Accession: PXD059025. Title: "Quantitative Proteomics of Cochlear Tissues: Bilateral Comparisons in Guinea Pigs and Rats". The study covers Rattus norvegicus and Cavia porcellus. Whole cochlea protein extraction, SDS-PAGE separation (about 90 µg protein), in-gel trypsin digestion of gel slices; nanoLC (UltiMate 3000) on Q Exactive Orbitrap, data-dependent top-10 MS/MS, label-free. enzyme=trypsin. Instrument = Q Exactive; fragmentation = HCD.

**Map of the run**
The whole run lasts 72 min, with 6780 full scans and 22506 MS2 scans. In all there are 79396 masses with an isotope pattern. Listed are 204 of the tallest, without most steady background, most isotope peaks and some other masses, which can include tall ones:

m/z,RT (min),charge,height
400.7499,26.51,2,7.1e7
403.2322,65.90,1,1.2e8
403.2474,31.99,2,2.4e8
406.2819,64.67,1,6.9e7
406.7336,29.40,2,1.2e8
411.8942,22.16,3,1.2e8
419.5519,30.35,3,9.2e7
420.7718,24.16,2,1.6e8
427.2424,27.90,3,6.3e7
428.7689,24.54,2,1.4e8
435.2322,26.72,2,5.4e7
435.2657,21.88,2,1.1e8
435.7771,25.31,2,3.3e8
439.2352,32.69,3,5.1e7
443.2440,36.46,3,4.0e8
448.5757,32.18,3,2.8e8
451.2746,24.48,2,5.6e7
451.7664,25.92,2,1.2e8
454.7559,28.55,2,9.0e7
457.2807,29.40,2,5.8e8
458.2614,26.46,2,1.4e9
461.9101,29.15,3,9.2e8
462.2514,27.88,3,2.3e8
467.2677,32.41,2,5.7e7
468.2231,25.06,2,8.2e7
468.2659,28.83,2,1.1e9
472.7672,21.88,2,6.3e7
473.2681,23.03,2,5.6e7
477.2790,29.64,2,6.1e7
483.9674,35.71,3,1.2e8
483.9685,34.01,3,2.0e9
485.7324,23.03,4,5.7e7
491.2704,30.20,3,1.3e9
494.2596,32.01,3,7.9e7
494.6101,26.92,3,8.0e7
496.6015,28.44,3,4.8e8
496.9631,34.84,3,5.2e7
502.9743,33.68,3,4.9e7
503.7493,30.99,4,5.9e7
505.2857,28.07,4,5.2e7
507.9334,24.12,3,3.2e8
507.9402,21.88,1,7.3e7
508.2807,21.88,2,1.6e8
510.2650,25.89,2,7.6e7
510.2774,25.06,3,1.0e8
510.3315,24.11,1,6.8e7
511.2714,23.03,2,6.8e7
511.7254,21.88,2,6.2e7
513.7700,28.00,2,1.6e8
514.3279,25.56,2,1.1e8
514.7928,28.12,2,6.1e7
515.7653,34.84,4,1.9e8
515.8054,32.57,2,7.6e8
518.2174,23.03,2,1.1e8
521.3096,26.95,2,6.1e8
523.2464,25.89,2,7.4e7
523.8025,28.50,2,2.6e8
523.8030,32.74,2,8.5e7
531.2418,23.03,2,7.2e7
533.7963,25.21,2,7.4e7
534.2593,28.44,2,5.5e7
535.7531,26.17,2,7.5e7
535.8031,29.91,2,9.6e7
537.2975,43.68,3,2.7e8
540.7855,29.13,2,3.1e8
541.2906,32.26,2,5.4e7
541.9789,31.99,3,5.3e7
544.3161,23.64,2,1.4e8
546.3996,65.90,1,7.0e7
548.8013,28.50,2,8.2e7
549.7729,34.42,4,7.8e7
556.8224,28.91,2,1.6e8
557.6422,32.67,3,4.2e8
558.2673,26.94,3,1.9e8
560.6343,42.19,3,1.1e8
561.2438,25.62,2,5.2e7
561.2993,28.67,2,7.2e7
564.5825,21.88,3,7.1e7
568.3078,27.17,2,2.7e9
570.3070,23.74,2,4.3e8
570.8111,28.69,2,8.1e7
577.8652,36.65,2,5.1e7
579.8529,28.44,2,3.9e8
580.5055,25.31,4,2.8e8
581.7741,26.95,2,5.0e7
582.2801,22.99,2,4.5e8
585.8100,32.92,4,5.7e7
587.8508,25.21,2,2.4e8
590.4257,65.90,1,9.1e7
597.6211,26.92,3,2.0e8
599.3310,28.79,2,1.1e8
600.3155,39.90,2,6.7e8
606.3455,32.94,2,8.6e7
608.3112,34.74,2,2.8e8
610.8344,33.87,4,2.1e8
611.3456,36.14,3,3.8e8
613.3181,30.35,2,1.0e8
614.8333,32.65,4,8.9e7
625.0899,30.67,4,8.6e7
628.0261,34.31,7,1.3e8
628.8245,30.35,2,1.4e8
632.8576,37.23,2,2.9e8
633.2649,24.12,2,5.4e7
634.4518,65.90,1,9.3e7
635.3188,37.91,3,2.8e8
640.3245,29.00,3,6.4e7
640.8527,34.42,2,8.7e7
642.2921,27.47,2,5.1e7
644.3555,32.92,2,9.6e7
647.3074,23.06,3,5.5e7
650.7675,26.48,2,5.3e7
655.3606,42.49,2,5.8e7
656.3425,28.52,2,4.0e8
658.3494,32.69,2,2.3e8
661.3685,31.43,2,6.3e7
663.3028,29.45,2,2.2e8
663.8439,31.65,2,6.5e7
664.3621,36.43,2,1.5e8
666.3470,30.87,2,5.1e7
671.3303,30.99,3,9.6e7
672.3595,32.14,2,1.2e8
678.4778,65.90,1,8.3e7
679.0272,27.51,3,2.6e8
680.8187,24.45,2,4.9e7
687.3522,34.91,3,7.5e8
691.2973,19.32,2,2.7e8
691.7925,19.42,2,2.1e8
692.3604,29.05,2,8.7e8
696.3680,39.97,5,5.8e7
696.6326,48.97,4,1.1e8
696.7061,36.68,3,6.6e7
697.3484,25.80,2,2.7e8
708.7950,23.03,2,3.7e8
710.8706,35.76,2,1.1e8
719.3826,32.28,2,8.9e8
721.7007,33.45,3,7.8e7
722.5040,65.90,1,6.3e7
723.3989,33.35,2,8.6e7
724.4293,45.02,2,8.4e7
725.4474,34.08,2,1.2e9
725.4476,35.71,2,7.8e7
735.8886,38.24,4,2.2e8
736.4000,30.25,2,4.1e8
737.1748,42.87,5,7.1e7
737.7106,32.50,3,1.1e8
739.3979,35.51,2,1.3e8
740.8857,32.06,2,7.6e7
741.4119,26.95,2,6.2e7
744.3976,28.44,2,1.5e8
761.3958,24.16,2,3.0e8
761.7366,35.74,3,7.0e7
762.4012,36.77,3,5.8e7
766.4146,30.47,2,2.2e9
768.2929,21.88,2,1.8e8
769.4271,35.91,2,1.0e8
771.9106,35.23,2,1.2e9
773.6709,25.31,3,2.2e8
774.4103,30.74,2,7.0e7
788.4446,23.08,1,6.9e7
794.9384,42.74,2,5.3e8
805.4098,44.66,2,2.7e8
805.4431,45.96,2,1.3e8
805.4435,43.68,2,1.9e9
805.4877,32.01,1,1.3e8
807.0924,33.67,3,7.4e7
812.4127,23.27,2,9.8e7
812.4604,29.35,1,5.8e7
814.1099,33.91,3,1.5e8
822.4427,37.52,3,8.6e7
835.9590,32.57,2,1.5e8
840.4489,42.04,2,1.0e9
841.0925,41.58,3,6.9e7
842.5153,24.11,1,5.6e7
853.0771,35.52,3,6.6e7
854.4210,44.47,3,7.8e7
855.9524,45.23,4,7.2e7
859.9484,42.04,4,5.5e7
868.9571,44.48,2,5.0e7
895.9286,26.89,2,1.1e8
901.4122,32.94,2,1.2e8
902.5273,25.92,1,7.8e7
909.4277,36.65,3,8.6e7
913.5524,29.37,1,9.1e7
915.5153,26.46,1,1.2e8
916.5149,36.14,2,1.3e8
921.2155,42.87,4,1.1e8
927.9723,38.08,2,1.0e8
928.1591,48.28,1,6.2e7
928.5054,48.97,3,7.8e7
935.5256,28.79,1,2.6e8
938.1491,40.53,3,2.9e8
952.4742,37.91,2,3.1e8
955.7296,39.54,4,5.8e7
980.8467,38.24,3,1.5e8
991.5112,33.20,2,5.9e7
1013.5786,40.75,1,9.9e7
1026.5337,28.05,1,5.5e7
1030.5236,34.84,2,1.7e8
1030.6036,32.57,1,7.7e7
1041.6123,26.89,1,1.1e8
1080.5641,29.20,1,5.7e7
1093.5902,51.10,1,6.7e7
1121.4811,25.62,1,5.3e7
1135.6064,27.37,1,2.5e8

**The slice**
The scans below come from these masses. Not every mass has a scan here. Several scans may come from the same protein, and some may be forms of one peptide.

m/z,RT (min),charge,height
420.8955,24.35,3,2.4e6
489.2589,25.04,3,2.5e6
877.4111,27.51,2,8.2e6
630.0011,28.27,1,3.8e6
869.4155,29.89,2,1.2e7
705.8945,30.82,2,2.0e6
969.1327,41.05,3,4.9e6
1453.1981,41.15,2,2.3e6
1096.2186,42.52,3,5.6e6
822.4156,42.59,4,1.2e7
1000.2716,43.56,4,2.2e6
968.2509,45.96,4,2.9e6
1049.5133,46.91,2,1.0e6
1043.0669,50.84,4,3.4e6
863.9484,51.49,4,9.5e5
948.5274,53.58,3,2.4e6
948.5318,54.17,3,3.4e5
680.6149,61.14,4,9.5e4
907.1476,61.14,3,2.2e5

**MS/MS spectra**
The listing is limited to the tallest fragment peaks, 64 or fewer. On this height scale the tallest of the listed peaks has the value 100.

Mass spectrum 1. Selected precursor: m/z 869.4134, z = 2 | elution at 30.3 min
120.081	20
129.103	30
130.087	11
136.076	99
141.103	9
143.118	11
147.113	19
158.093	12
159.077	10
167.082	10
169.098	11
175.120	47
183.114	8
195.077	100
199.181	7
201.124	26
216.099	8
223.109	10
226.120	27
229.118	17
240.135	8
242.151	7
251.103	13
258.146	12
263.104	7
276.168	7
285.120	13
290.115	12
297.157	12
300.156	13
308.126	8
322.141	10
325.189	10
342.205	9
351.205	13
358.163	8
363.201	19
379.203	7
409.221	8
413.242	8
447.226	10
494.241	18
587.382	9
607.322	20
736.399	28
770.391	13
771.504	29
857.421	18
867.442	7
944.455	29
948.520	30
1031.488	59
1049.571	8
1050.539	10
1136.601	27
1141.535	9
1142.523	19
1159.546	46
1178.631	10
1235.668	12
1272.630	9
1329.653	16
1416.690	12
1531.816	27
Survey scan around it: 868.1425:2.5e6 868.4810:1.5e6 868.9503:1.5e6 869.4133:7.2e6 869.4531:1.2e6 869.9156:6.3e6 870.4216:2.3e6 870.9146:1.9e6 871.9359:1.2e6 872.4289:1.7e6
Annotation:
175.120,y1 +R
276.168,y2 +T
363.201,y3 +S
494.241,y4 +M
607.322,y5 +L
770.391,y6 +Y
857.421,y7 +S
944.455,y8 +S
1031.488,y9 +S
1159.546,y10 +Q
1272.630,y11 +L
1329.653,y12 +G
1416.690,y13 +S
159.077,b2 +SA
322.141,b3 +Y
158.093,y1-NH3
1141.535,y10-H2O
1142.523,y10-NH3
216.099,int QS
223.109,int YS-CO
240.135,int SGL-H2O
242.151,int LQ
251.103,int YS
258.146,int SGL
290.115,int YSG-H2O
308.126,int YSG
136.076,Imm-Y
Matches:
1. SAYSGLQSSSYLMSTR (prob. 0.99)

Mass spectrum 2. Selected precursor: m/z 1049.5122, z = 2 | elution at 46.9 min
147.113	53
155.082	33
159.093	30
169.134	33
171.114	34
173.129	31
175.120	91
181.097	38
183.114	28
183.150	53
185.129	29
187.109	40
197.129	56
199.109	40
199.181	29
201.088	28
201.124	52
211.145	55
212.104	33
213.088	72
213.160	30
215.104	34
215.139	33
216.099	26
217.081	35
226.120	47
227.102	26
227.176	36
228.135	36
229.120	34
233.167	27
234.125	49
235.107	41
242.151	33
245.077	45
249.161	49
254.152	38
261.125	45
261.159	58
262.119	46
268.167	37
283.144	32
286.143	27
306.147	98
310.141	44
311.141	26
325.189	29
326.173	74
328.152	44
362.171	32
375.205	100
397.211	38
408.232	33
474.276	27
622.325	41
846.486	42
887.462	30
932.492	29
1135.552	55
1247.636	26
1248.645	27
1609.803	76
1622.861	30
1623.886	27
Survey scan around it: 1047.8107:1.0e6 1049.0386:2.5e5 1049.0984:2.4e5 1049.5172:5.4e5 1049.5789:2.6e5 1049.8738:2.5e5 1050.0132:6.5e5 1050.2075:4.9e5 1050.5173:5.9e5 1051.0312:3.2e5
Annotation:
147.113,y1 +K
261.159,y2 +N
408.232,y3 +F
846.486,y7
306.147,b3 +AAY
1135.552,y9-H2O
Matches:
1. AAYIYFTDFC[Carbamidomethyl]PDLLFNK (prob. 0.90)

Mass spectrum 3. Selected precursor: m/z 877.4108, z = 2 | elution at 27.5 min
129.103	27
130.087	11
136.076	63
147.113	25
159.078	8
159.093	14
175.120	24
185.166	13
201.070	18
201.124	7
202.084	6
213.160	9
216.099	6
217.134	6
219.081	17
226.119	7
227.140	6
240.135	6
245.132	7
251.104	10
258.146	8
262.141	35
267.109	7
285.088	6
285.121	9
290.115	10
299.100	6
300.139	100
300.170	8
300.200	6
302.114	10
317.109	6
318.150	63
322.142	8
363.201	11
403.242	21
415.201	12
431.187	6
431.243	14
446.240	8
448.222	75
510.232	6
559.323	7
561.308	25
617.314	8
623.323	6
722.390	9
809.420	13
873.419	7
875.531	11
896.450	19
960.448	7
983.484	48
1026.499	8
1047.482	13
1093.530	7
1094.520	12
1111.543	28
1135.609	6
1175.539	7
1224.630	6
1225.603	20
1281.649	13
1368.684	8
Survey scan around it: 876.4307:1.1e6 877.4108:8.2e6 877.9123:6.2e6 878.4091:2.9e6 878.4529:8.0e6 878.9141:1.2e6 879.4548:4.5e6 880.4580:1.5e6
Relative to scan 1, the neutral mass is about 15.99 Da heavier. The peaks in common include scan 1's b2, b3, y1 and y3. Shifted by that mass: scan 1's y4 to 510.232, y5 to 623.323, y7 to 873.419, y8 to 960.448, y9 to 1047.482.
Annotation:
175.120,y1 +R
363.201,y3 +ST
510.232,y4 +M[Oxidation]
623.323,y5 +L
873.419,y7 +SY
960.448,y8 +S
1047.482,y9 +S
1175.539,y10 +Q
159.078,b2 +SA
322.142,b3 +Y
446.240,y4-CH4SO
559.323,y5-CH4SO
722.390,y6-CH4SO
809.420,y7-CH4SO
896.450,y8-CH4SO
983.484,y9-CH4SO
1111.543,y10-CH4SO
1224.630,y11-CH4SO
1281.649,y12-CH4SO
1368.684,y13-CH4SO
136.076,Imm-Y
Matches:
1. SAYSGLQSSSYLM[Oxidation]STR (prob. 0.99)

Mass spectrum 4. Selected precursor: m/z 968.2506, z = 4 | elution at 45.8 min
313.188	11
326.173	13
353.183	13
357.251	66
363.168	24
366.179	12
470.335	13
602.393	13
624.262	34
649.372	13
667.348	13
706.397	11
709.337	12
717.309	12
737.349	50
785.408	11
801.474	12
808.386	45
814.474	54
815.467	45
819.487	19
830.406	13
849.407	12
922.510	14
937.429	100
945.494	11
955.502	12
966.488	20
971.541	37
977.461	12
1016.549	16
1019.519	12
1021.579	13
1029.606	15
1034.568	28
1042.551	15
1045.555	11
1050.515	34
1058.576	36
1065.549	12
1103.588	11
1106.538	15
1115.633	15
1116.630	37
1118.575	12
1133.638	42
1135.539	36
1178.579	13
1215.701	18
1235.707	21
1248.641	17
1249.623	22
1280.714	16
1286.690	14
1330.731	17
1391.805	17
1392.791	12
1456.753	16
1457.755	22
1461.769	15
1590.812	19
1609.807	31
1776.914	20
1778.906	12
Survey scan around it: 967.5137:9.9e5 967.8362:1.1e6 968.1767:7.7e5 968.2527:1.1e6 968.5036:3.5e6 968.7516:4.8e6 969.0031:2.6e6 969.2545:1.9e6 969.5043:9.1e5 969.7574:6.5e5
Annotation:
602.393,y6
814.474,y8 +PD
1029.606,y10 +SK
1116.630,y11 +S
1215.701,y12 +V
1330.731,y13 +D
1461.769,y14 +M
1590.812,y15 +E
1776.914,y17 +SV
945.494,y18++ +I
366.179,b3 +VHE
624.262,b5 +EE
737.349,b6 +I
808.386,b7 +A
937.429,b8 +E
1050.515,b9 +L
1178.579,b10 +Q
1249.623,b11 +A
1019.519,b27+++
313.188,int LQA
326.173,int PDL
363.168,int QYA
Matches:
1. VHEEEIAELQAQIQYAQISVEMDVSSKPDLSAALK (prob. 0.99)

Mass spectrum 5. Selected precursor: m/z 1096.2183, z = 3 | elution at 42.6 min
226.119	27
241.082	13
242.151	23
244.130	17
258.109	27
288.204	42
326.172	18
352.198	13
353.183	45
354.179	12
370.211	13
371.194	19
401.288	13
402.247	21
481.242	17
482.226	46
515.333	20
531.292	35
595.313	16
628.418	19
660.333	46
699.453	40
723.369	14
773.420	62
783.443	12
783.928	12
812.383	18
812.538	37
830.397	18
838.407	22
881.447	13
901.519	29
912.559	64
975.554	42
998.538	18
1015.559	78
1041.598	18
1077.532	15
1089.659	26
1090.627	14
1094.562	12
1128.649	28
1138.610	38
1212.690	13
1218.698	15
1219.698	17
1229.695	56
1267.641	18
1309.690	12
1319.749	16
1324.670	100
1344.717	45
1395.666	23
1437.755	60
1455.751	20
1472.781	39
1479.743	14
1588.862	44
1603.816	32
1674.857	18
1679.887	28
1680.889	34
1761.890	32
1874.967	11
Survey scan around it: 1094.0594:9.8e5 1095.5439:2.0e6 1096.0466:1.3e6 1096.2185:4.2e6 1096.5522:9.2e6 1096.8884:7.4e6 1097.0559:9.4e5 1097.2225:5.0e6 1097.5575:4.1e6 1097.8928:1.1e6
Annotation:
288.204,y2 +LR
531.292,y4 +NE
660.333,y5 +E
773.420,y6 +L
901.519,y7 +K
1015.559,y8 +N
1128.649,y9 +I
1229.695,y10 +T
1344.717,y11 +D
1472.781,y12 +Q
1603.816,y13 +M
1674.857,y14 +A
1761.890,y15 +S
881.447,y15++
1874.967,y16 +I
242.151,b2 +QL
370.211,b3 +Q
998.538,y8-NH3
1455.751,y12-NH3
352.198,b3-H2O
353.183,b3-NH3
481.242,b4-H2O
482.226,b4-NH3
595.313,b5-NH3
723.369,b6-H2O
838.407,b7-H2O
1094.562,b9-H2O
244.130,int DK
258.109,int QE
371.194,int LQE
Matches:
1. QLQELEDKQNADISAMQDTINKLENELR (prob. 0.99)

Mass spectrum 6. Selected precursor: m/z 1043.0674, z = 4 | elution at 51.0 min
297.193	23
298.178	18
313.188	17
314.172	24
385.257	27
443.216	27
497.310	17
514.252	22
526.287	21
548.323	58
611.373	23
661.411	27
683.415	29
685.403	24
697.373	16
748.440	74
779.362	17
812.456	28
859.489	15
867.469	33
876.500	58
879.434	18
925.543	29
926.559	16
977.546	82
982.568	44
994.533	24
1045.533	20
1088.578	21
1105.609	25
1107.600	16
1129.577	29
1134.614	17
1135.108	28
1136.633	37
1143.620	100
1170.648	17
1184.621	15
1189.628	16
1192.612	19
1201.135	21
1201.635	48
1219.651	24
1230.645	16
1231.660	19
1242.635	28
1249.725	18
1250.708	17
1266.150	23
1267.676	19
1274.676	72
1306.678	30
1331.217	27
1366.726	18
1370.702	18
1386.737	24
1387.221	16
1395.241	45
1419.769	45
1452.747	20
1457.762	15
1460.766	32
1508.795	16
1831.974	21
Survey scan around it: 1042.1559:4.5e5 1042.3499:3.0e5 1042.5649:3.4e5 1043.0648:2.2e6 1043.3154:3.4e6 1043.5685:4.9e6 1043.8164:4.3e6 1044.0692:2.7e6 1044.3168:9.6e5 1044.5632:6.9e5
Annotation:
385.257,y3 +IPR
548.323,y4 +Y
661.411,y5 +I
748.440,y6 +S
876.500,y7 +Q
977.546,y8 +T
1105.609,y9 +Q
1219.651,y10 +N
1306.678,y11 +S
1419.769,y12 +I
1831.974,y16
994.533,y17++ +R
1143.620,y20++ +GIQ
1201.135,y21++ +D
1274.676,y22++ +F
1331.217,y23++ +I
1366.726,y24++ +A
1395.241,y25++ +G
1460.766,y26++ +M
497.310,b5
683.415,b7 +SV
812.456,b8 +E
925.543,b9 +L
982.568,b10 +G
1136.633,b12 +PG
1249.725,b13 +I
1088.578,y9-NH3
1201.635,y10-H2O
1134.614,y20-H2O++
1135.108,y20-NH3++
1192.612,y21-NH3++
1266.150,y22-NH3++
1386.737,y25-NH3++
298.178,int PLS
526.287,int PLSVE
Matches:
1. TGKPLSVELGPGIMGAIFDGIQRPLSDISNQTQSIYIPR (prob. 0.99)

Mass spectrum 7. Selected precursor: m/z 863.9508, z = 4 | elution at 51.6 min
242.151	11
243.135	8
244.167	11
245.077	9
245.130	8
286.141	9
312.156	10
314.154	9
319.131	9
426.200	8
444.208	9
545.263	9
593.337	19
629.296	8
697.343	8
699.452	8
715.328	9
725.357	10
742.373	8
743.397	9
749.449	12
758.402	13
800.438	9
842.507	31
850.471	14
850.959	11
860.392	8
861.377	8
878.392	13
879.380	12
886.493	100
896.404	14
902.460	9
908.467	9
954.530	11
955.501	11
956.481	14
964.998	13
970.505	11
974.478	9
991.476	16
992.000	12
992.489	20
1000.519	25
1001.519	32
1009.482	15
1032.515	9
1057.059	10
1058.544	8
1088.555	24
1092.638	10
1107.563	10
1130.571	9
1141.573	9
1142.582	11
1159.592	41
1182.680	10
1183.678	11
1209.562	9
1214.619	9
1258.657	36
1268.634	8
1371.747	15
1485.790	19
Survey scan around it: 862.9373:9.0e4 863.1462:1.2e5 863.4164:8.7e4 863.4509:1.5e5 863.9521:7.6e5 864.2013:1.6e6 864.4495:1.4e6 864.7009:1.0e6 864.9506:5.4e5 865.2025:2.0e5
Annotation:
593.337,y5
886.493,y7 +HR
1001.519,y8 +D
1088.555,y9 +S
1159.592,y10 +A
1258.657,y11 +V
1371.747,y12 +I
1485.790,y13 +N
743.397,y13++
850.471,y15++ +TL
964.998,y17++ +ND
1000.519,y18++ +A
1057.059,y19++ +L
444.208,b4
545.263,b5 +T
896.404,b8 +STY
1009.482,b9 +L
1141.573,y10-H2O
956.481,y17-NH3++
992.000,y18-NH3++
312.156,b3-H2O
426.200,b4-H2O
715.328,b7-H2O
878.392,b8-H2O
879.380,b8-NH3
991.476,b9-H2O
1209.562,b11-H2O
245.130,int PF
1142.582,y10-H2O iso1
Matches:
1. LDTNTSTYLMSLLANDTLNIVASDHRPFTTK (prob. 0.99)

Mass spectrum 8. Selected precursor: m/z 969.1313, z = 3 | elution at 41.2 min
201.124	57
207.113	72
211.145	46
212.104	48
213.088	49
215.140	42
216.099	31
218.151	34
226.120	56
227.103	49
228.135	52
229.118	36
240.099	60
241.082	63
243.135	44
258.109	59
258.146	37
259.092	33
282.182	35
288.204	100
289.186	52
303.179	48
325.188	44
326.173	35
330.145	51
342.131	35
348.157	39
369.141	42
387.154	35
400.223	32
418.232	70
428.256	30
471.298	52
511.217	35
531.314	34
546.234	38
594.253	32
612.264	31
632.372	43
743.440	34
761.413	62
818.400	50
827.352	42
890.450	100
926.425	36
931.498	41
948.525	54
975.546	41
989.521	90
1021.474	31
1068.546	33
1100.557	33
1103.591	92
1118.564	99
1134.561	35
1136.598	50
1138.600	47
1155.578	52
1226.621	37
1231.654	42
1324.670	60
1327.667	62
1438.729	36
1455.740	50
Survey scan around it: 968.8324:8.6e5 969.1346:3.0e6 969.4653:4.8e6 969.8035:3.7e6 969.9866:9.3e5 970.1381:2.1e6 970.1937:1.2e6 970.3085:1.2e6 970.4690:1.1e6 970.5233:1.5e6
Annotation:
218.151,y2 +AK
289.186,y3 +A
418.232,y4 +E
531.314,y5 +I
632.372,y6 +T
761.413,y7 +E
890.450,y8 +E
989.521,y9 +V
1118.564,y10 +E
1231.654,y11 +I
201.124,y2-NH3
400.223,y4-H2O
1100.557,y10-H2O
207.113,a2
330.145,int PSY-H2O
348.157,int PSY
369.141,int QEE-H2O
387.154,int QEE
Matches:
1. SFPSYYTSQVQEEQIEVEETIEAAK (prob. 0.90)

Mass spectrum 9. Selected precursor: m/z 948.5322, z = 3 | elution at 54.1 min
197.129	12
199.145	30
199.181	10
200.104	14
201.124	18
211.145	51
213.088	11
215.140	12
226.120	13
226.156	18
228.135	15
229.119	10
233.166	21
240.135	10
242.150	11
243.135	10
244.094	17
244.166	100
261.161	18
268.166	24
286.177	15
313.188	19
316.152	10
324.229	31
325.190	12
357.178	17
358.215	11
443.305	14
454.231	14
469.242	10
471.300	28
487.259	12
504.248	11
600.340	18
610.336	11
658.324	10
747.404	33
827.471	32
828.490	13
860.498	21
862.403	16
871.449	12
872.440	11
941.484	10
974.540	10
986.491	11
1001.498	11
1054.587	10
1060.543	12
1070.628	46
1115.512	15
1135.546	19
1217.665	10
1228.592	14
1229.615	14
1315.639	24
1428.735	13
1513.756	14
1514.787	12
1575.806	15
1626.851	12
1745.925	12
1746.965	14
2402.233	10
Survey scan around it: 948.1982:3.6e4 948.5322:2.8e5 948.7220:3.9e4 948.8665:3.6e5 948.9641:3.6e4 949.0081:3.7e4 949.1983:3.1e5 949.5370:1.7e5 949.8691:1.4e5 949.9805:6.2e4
Annotation:
244.166,y2 +PK
487.259,y4 +QD
600.340,y5 +I
747.404,y6 +F
860.498,y7 +I
1070.628,y9 +PL
199.145,b2 +VV
286.177,b3 +S
1060.543,b9
1513.756,b13
1626.851,b14 +L
226.156,y2-H2O
469.242,y4-H2O
268.166,b3-H2O
316.152,int SLD
324.229,int PLI
325.190,int PLN
357.178,int LNE
358.215,int LFP
454.231,int PLNE
471.300,int LFPL
504.248,int NELF
Matches:
1. VVSLDENFRPLNELFPLIFIQDPK (prob. 0.90)

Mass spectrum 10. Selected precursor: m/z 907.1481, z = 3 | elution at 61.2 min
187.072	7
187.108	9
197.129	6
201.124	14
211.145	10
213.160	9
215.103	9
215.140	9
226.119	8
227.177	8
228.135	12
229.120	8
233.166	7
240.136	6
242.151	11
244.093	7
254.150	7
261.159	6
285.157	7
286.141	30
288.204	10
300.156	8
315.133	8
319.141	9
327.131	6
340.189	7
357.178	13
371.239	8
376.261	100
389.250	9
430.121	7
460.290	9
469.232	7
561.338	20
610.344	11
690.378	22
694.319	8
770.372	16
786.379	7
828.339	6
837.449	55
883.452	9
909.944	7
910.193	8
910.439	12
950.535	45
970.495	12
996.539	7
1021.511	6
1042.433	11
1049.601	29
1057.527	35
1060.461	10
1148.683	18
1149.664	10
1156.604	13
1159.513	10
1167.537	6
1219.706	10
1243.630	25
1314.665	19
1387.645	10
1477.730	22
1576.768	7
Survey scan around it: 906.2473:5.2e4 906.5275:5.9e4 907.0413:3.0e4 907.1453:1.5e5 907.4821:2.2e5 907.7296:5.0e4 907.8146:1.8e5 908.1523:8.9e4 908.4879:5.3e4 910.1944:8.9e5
Annotation:
288.204,y2 +LR
389.250,y3 +T
460.290,y4 +A
561.338,y5 +T
690.378,y6 +E
837.449,y7 +F
950.535,y8 +L
1049.601,y9 +V
1148.683,y10 +V
1219.706,y11 +A
1060.461,b9
1159.513,b10 +V
1387.645,b12 +LD
694.319,b12++
786.379,b14++ +LA
371.239,y3-H2O
211.145,b2-NH3
340.189,b3-NH3
1042.433,b9-H2O
300.156,int DLA
Matches:
1. VKEDEDDQTVLDLAVVLFETATLR (prob. 0.99)

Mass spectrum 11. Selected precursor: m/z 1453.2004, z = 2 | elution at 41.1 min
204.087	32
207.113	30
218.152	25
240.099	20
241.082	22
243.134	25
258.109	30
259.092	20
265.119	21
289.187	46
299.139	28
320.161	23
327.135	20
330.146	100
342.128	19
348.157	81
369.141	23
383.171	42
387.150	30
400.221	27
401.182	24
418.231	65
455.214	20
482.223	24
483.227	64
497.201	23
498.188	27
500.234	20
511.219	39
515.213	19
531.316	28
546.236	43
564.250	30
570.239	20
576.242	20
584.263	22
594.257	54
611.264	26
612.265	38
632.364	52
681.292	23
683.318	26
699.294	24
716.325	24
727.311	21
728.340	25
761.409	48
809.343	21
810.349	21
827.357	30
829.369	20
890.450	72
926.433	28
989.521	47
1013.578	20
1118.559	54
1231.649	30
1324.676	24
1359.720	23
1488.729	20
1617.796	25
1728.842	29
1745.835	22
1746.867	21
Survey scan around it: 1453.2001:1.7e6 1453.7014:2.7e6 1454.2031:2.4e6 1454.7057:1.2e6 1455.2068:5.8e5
Same neutral mass as scan 8, at another charge and at about the same time. The peaks in common include that scan's y4, y5, y6, y7, y8, y9, y10 and y11.
Annotation:
218.152,y2 +AK
289.187,y3 +A
418.231,y4 +E
531.316,y5 +I
632.364,y6 +T
761.409,y7 +E
890.450,y8 +E
989.521,y9 +V
1118.559,y10 +E
1231.649,y11 +I
1359.720,y12 +Q
1617.796,y14 +EE
1745.835,y15 +Q
400.221,y4-H2O
1728.842,y15-NH3
401.182,b4-H2O
564.250,b5-H2O
727.311,b6-H2O
207.113,a2
330.146,int PSY-H2O
348.157,int PSY
369.141,int QEE-H2O
387.150,int QEE
500.234,int EEQI
511.219,int PSYY
515.213,int SYYT
612.265,int PSYYT
Matches:
1. SFPSYYTSQVQEEQIEVEETIEAAK (prob. 0.99)

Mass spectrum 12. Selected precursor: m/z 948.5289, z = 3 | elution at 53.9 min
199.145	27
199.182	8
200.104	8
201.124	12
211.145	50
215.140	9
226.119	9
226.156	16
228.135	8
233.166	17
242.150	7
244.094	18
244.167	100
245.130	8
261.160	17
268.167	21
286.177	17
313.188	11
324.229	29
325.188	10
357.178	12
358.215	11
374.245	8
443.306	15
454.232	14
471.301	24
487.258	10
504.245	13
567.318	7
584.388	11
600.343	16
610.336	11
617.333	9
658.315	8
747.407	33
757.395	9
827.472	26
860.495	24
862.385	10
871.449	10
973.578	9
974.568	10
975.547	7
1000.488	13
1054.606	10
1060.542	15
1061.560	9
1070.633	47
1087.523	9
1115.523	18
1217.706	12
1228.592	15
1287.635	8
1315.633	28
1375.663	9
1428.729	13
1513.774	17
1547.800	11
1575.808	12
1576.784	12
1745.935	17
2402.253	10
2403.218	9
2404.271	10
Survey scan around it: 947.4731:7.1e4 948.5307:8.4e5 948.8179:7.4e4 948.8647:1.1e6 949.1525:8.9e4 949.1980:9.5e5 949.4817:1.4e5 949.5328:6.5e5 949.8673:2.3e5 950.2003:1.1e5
The same precursor as scan 9 and at about the same time. The peaks in common include scan 9's b9, b13, y2, y4, y5, y6, y7 and y9.
Annotation:
244.167,y2 +PK
487.258,y4 +QD
600.343,y5 +I
747.407,y6 +F
860.495,y7 +I
973.578,y8 +L
1070.633,y9 +P
1217.706,y10 +F
199.145,b2 +VV
286.177,b3 +S
1060.542,b9
1513.774,b13
757.395,b13++
226.156,y2-H2O
268.167,b3-H2O
324.229,int PLI
325.188,int PLN
357.178,int LNE
358.215,int LFP
374.245,int LIF
454.232,int PLNE
471.301,int LFPL
504.245,int NELF
567.318,int PLNEL
584.388,int PLIFI
Matches:
1. VVSLDENFRPLNELFPLIFIQDPK (prob. 0.99)

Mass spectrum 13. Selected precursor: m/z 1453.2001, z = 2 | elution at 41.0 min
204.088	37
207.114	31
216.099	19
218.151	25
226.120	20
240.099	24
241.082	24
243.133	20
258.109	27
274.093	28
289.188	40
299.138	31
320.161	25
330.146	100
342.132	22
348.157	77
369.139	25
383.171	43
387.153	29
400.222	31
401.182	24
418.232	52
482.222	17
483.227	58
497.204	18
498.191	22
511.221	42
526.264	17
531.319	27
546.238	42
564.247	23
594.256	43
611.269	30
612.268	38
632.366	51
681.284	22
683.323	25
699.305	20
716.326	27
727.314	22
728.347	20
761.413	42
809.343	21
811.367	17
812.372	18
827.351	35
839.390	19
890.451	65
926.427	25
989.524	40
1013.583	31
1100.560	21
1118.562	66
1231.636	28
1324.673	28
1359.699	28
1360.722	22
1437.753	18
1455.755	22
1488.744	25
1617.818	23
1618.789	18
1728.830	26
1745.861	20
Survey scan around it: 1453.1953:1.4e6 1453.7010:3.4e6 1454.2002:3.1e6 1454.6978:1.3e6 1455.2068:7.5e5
Same precursor as scan 11 and at about the same time. Recurring here: that scan's y7, y8, y9, y10, y11, y12, y14 and y15.
Annotation:
218.151,y2 +AK
289.188,y3 +A
418.232,y4 +E
531.319,y5 +I
632.366,y6 +T
761.413,y7 +E
890.451,y8 +E
989.524,y9 +V
1118.562,y10 +E
1231.636,y11 +I
1359.699,y12 +Q
1488.744,y13 +E
1617.818,y14 +E
1745.861,y15 +Q
400.222,y4-H2O
1100.560,y10-H2O
1728.830,y15-NH3
401.182,b4-H2O
564.247,b5-H2O
727.314,b6-H2O
207.114,a2
330.146,int PSY-H2O
348.157,int PSY
387.153,int QEE
511.221,int PSYY
612.268,int PSYYT
699.305,int PSYYTS
Matches:
1. SFPSYYTSQVQEEQIEVEETIEAAK (prob. 0.99)

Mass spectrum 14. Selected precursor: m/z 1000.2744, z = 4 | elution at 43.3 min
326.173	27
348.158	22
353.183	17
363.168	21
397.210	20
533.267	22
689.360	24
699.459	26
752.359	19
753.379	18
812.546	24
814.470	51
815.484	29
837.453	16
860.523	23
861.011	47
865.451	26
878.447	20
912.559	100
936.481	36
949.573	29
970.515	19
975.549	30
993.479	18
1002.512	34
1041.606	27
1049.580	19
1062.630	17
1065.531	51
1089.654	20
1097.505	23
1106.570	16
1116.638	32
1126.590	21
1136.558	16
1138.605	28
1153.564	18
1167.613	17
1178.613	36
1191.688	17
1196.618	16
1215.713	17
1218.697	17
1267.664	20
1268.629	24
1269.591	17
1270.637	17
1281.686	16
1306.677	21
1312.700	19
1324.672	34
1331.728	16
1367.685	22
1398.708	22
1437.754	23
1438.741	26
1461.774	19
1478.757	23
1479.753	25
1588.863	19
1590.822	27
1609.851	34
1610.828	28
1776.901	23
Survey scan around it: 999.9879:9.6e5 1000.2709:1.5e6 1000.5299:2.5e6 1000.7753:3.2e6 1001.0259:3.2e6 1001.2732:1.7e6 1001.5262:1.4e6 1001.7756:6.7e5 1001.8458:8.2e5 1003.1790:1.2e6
Against scan 4, this peptide measures about 128.10 Da heavier. Recurring here: scan 4's y8, y11, y12, y14, y15 and y17. Shifted by that mass: scan 4's b5 to 752.359 (b6 here), b6 to 865.451 (b7 here), b7 to 936.481 (b8 here), b8 to 1065.531 (b9 here), b9 to 1178.613 (b10 here).
Annotation:
814.470,y8
1116.638,y11 +SSK
1215.713,y12 +V
1461.774,y14 +MD
1590.822,y15 +E
1776.901,y17 +SV
1126.590,y21++
752.359,b6
865.451,b7 +I
936.481,b8 +A
1065.531,b9 +E
533.267,b9++
1178.613,b10 +L
1306.677,b11 +Q
689.360,b12++ +A
753.379,b13++ +Q
1312.700,y13-H2O
837.453,a7
326.173,int PDL
363.168,int QYA
Matches:
1. KVHEEEIAELQAQIQYAQISVEMDVSSKPDLSAALK (prob. 0.90)

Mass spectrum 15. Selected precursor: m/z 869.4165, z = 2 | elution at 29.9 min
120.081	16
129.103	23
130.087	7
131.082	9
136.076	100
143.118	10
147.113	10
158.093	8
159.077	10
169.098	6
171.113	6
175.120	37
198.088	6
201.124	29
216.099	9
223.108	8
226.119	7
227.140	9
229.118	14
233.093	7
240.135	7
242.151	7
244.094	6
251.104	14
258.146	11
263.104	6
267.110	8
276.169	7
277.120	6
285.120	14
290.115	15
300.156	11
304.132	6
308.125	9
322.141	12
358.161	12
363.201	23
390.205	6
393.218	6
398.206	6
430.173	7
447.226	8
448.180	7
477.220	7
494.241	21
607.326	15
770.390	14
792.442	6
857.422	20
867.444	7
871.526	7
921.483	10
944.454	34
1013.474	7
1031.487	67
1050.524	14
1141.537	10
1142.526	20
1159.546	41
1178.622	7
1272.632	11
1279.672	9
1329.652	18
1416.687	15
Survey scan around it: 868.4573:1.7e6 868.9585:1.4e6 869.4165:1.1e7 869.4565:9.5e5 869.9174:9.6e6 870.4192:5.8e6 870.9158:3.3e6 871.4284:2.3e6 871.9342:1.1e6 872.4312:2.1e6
The same precursor as scan 1 and at about the same time. Shared peaks include scan 1's y6, y7, y8, y9, y10, y11, y12 and y13.
Annotation:
175.120,y1 +R
276.169,y2 +T
363.201,y3 +S
494.241,y4 +M
607.326,y5 +L
770.390,y6 +Y
857.422,y7 +S
944.454,y8 +S
1031.487,y9 +S
1159.546,y10 +Q
1272.632,y11 +L
1329.652,y12 +G
1416.687,y13 +S
159.077,b2 +SA
322.141,b3 +Y
158.093,y1-NH3
1013.474,y9-H2O
1141.537,y10-H2O
1142.526,y10-NH3
304.132,b3-H2O
448.180,b5-H2O
131.082,a2
143.118,int GL-CO
171.113,int GL
198.088,int QS-H2O
216.099,int QS
223.108,int YS-CO
233.093,int YS-H2O
240.135,int SGL-H2O
242.151,int LQ
251.104,int YS
258.146,int SGL
290.115,int YSG-H2O
308.125,int YSG
136.076,Imm-Y
Matches:
1. SAYSGLQSSSYLMSTR (prob. 0.99)

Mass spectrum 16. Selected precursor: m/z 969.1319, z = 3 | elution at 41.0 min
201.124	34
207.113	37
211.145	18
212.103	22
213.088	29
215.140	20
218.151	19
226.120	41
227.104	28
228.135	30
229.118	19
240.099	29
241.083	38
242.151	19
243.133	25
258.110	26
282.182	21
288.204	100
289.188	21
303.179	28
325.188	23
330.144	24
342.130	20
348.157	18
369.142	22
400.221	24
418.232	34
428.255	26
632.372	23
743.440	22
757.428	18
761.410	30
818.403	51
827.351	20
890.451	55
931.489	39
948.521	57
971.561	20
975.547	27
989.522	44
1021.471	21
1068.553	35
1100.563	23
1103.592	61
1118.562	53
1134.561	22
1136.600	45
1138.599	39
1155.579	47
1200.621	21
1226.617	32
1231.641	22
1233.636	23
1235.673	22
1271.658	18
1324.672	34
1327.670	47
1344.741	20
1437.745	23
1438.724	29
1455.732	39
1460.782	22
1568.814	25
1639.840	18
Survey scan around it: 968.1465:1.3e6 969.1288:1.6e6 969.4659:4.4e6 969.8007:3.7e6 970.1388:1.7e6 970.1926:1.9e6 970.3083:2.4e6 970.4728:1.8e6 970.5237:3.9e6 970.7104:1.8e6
Same precursor as scan 8 and at about the same time. Shared peaks include that scan's y2, y3, y4, y7, y8, y9, y10 and y11.
Annotation:
218.151,y2 +AK
289.188,y3 +A
418.232,y4 +E
761.410,y7 +ETI
890.451,y8 +E
989.522,y9 +V
1118.562,y10 +E
1231.641,y11 +I
201.124,y2-NH3
400.221,y4-H2O
1100.563,y10-H2O
207.113,a2
330.144,int PSY-H2O
348.157,int PSY
Matches:
1. SFPSYYTSQVQEEQIEVEETIEAAK (prob. 0.90)

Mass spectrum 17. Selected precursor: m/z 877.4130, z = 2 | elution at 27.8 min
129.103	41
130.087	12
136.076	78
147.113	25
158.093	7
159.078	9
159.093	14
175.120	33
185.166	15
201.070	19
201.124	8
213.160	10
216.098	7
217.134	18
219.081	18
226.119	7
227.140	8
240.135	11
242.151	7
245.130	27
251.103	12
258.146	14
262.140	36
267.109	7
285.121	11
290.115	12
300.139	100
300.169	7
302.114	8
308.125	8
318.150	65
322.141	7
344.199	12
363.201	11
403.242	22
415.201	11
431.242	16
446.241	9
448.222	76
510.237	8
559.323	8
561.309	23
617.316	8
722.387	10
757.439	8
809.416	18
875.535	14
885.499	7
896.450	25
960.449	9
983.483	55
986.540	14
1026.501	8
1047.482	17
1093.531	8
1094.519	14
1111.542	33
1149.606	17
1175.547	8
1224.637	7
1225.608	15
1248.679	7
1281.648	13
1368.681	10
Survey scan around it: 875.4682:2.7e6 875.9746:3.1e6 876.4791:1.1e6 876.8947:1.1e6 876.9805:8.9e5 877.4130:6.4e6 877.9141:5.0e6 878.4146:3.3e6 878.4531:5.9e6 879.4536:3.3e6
Same precursor as scan 3 and at about the same time. Recurring here: that scan's b2, b3, y1, y3, y4, y8, y9 and y10.
Annotation:
175.120,y1 +R
363.201,y3 +ST
510.237,y4 +M[Oxidation]
960.449,y8
1047.482,y9 +S
1175.547,y10 +Q
159.078,b2 +SA
322.141,b3 +Y
158.093,y1-NH3
446.241,y4-CH4SO
559.323,y5-CH4SO
722.387,y6-CH4SO
809.416,y7-CH4SO
896.450,y8-CH4SO
983.483,y9-CH4SO
1111.542,y10-CH4SO
1281.648,y12-CH4SO
1368.681,y13-CH4SO
136.076,Imm-Y
Matches:
1. SAYSGLQSSSYLM[Oxidation]STR (prob. 0.99)

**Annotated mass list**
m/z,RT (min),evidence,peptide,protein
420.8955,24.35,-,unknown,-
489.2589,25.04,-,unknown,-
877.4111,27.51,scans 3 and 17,SAYSGLQSSSYLM[Oxidation]STR,NEFL
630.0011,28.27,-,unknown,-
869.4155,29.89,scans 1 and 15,SAYSGLQSSSYLMSTR,NEFL
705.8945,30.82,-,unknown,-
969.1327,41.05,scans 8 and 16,SFPSYYTSQVQEEQIEVEETIEAAK,NEFL
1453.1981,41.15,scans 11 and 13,SFPSYYTSQVQEEQIEVEETIEAAK,NEFL
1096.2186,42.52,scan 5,QLQELEDKQNADISAMQDTINKLENELR,NEFL
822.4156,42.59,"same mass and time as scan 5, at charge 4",QLQELEDKQNADISAMQDTINKLENELR,NEFL
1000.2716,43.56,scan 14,KVHEEEIAELQAQIQYAQISVEMDVSSKPDLSAALK,NEFL
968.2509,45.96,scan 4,VHEEEIAELQAQIQYAQISVEMDVSSKPDLSAALK,NEFL
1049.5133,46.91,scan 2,AAYIYFTDFC[Carbamidomethyl]PDLLFNK,STXBP3
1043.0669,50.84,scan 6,TGKPLSVELGPGIMGAIFDGIQRPLSDISNQTQSIYIPR,ATP6V1A
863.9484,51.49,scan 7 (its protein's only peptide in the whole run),LDTNTSTYLMSLLANDTLNIVASDHRPFTTK,Dpysl5 (rests on one peptide)
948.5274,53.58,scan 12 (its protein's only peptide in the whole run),VVSLDENFRPLNELFPLIFIQDPK,Alpha-macroglobulin (Q60486) (rests on one peptide)
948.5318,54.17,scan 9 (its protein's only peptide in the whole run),VVSLDENFRPLNELFPLIFIQDPK,Alpha-macroglobulin (Q60486) (rests on one peptide)
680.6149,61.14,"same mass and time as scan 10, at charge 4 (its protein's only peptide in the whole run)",VKEDEDDQTVLDLAVVLFETATLR,HSP90B1 (rests on one peptide)
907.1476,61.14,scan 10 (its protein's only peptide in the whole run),VKEDEDDQTVLDLAVVLFETATLR,HSP90B1 (rests on one peptide)

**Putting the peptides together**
- Scans 1, 3, 4, 5, 8, 11, 13, 14, 15, 16 and 17: 5 peptides of Neurofilament light polypeptide (NEFL, H0W9M5). These scans cover residues 225-260, 333-360 and 423-463 of its 545 residues.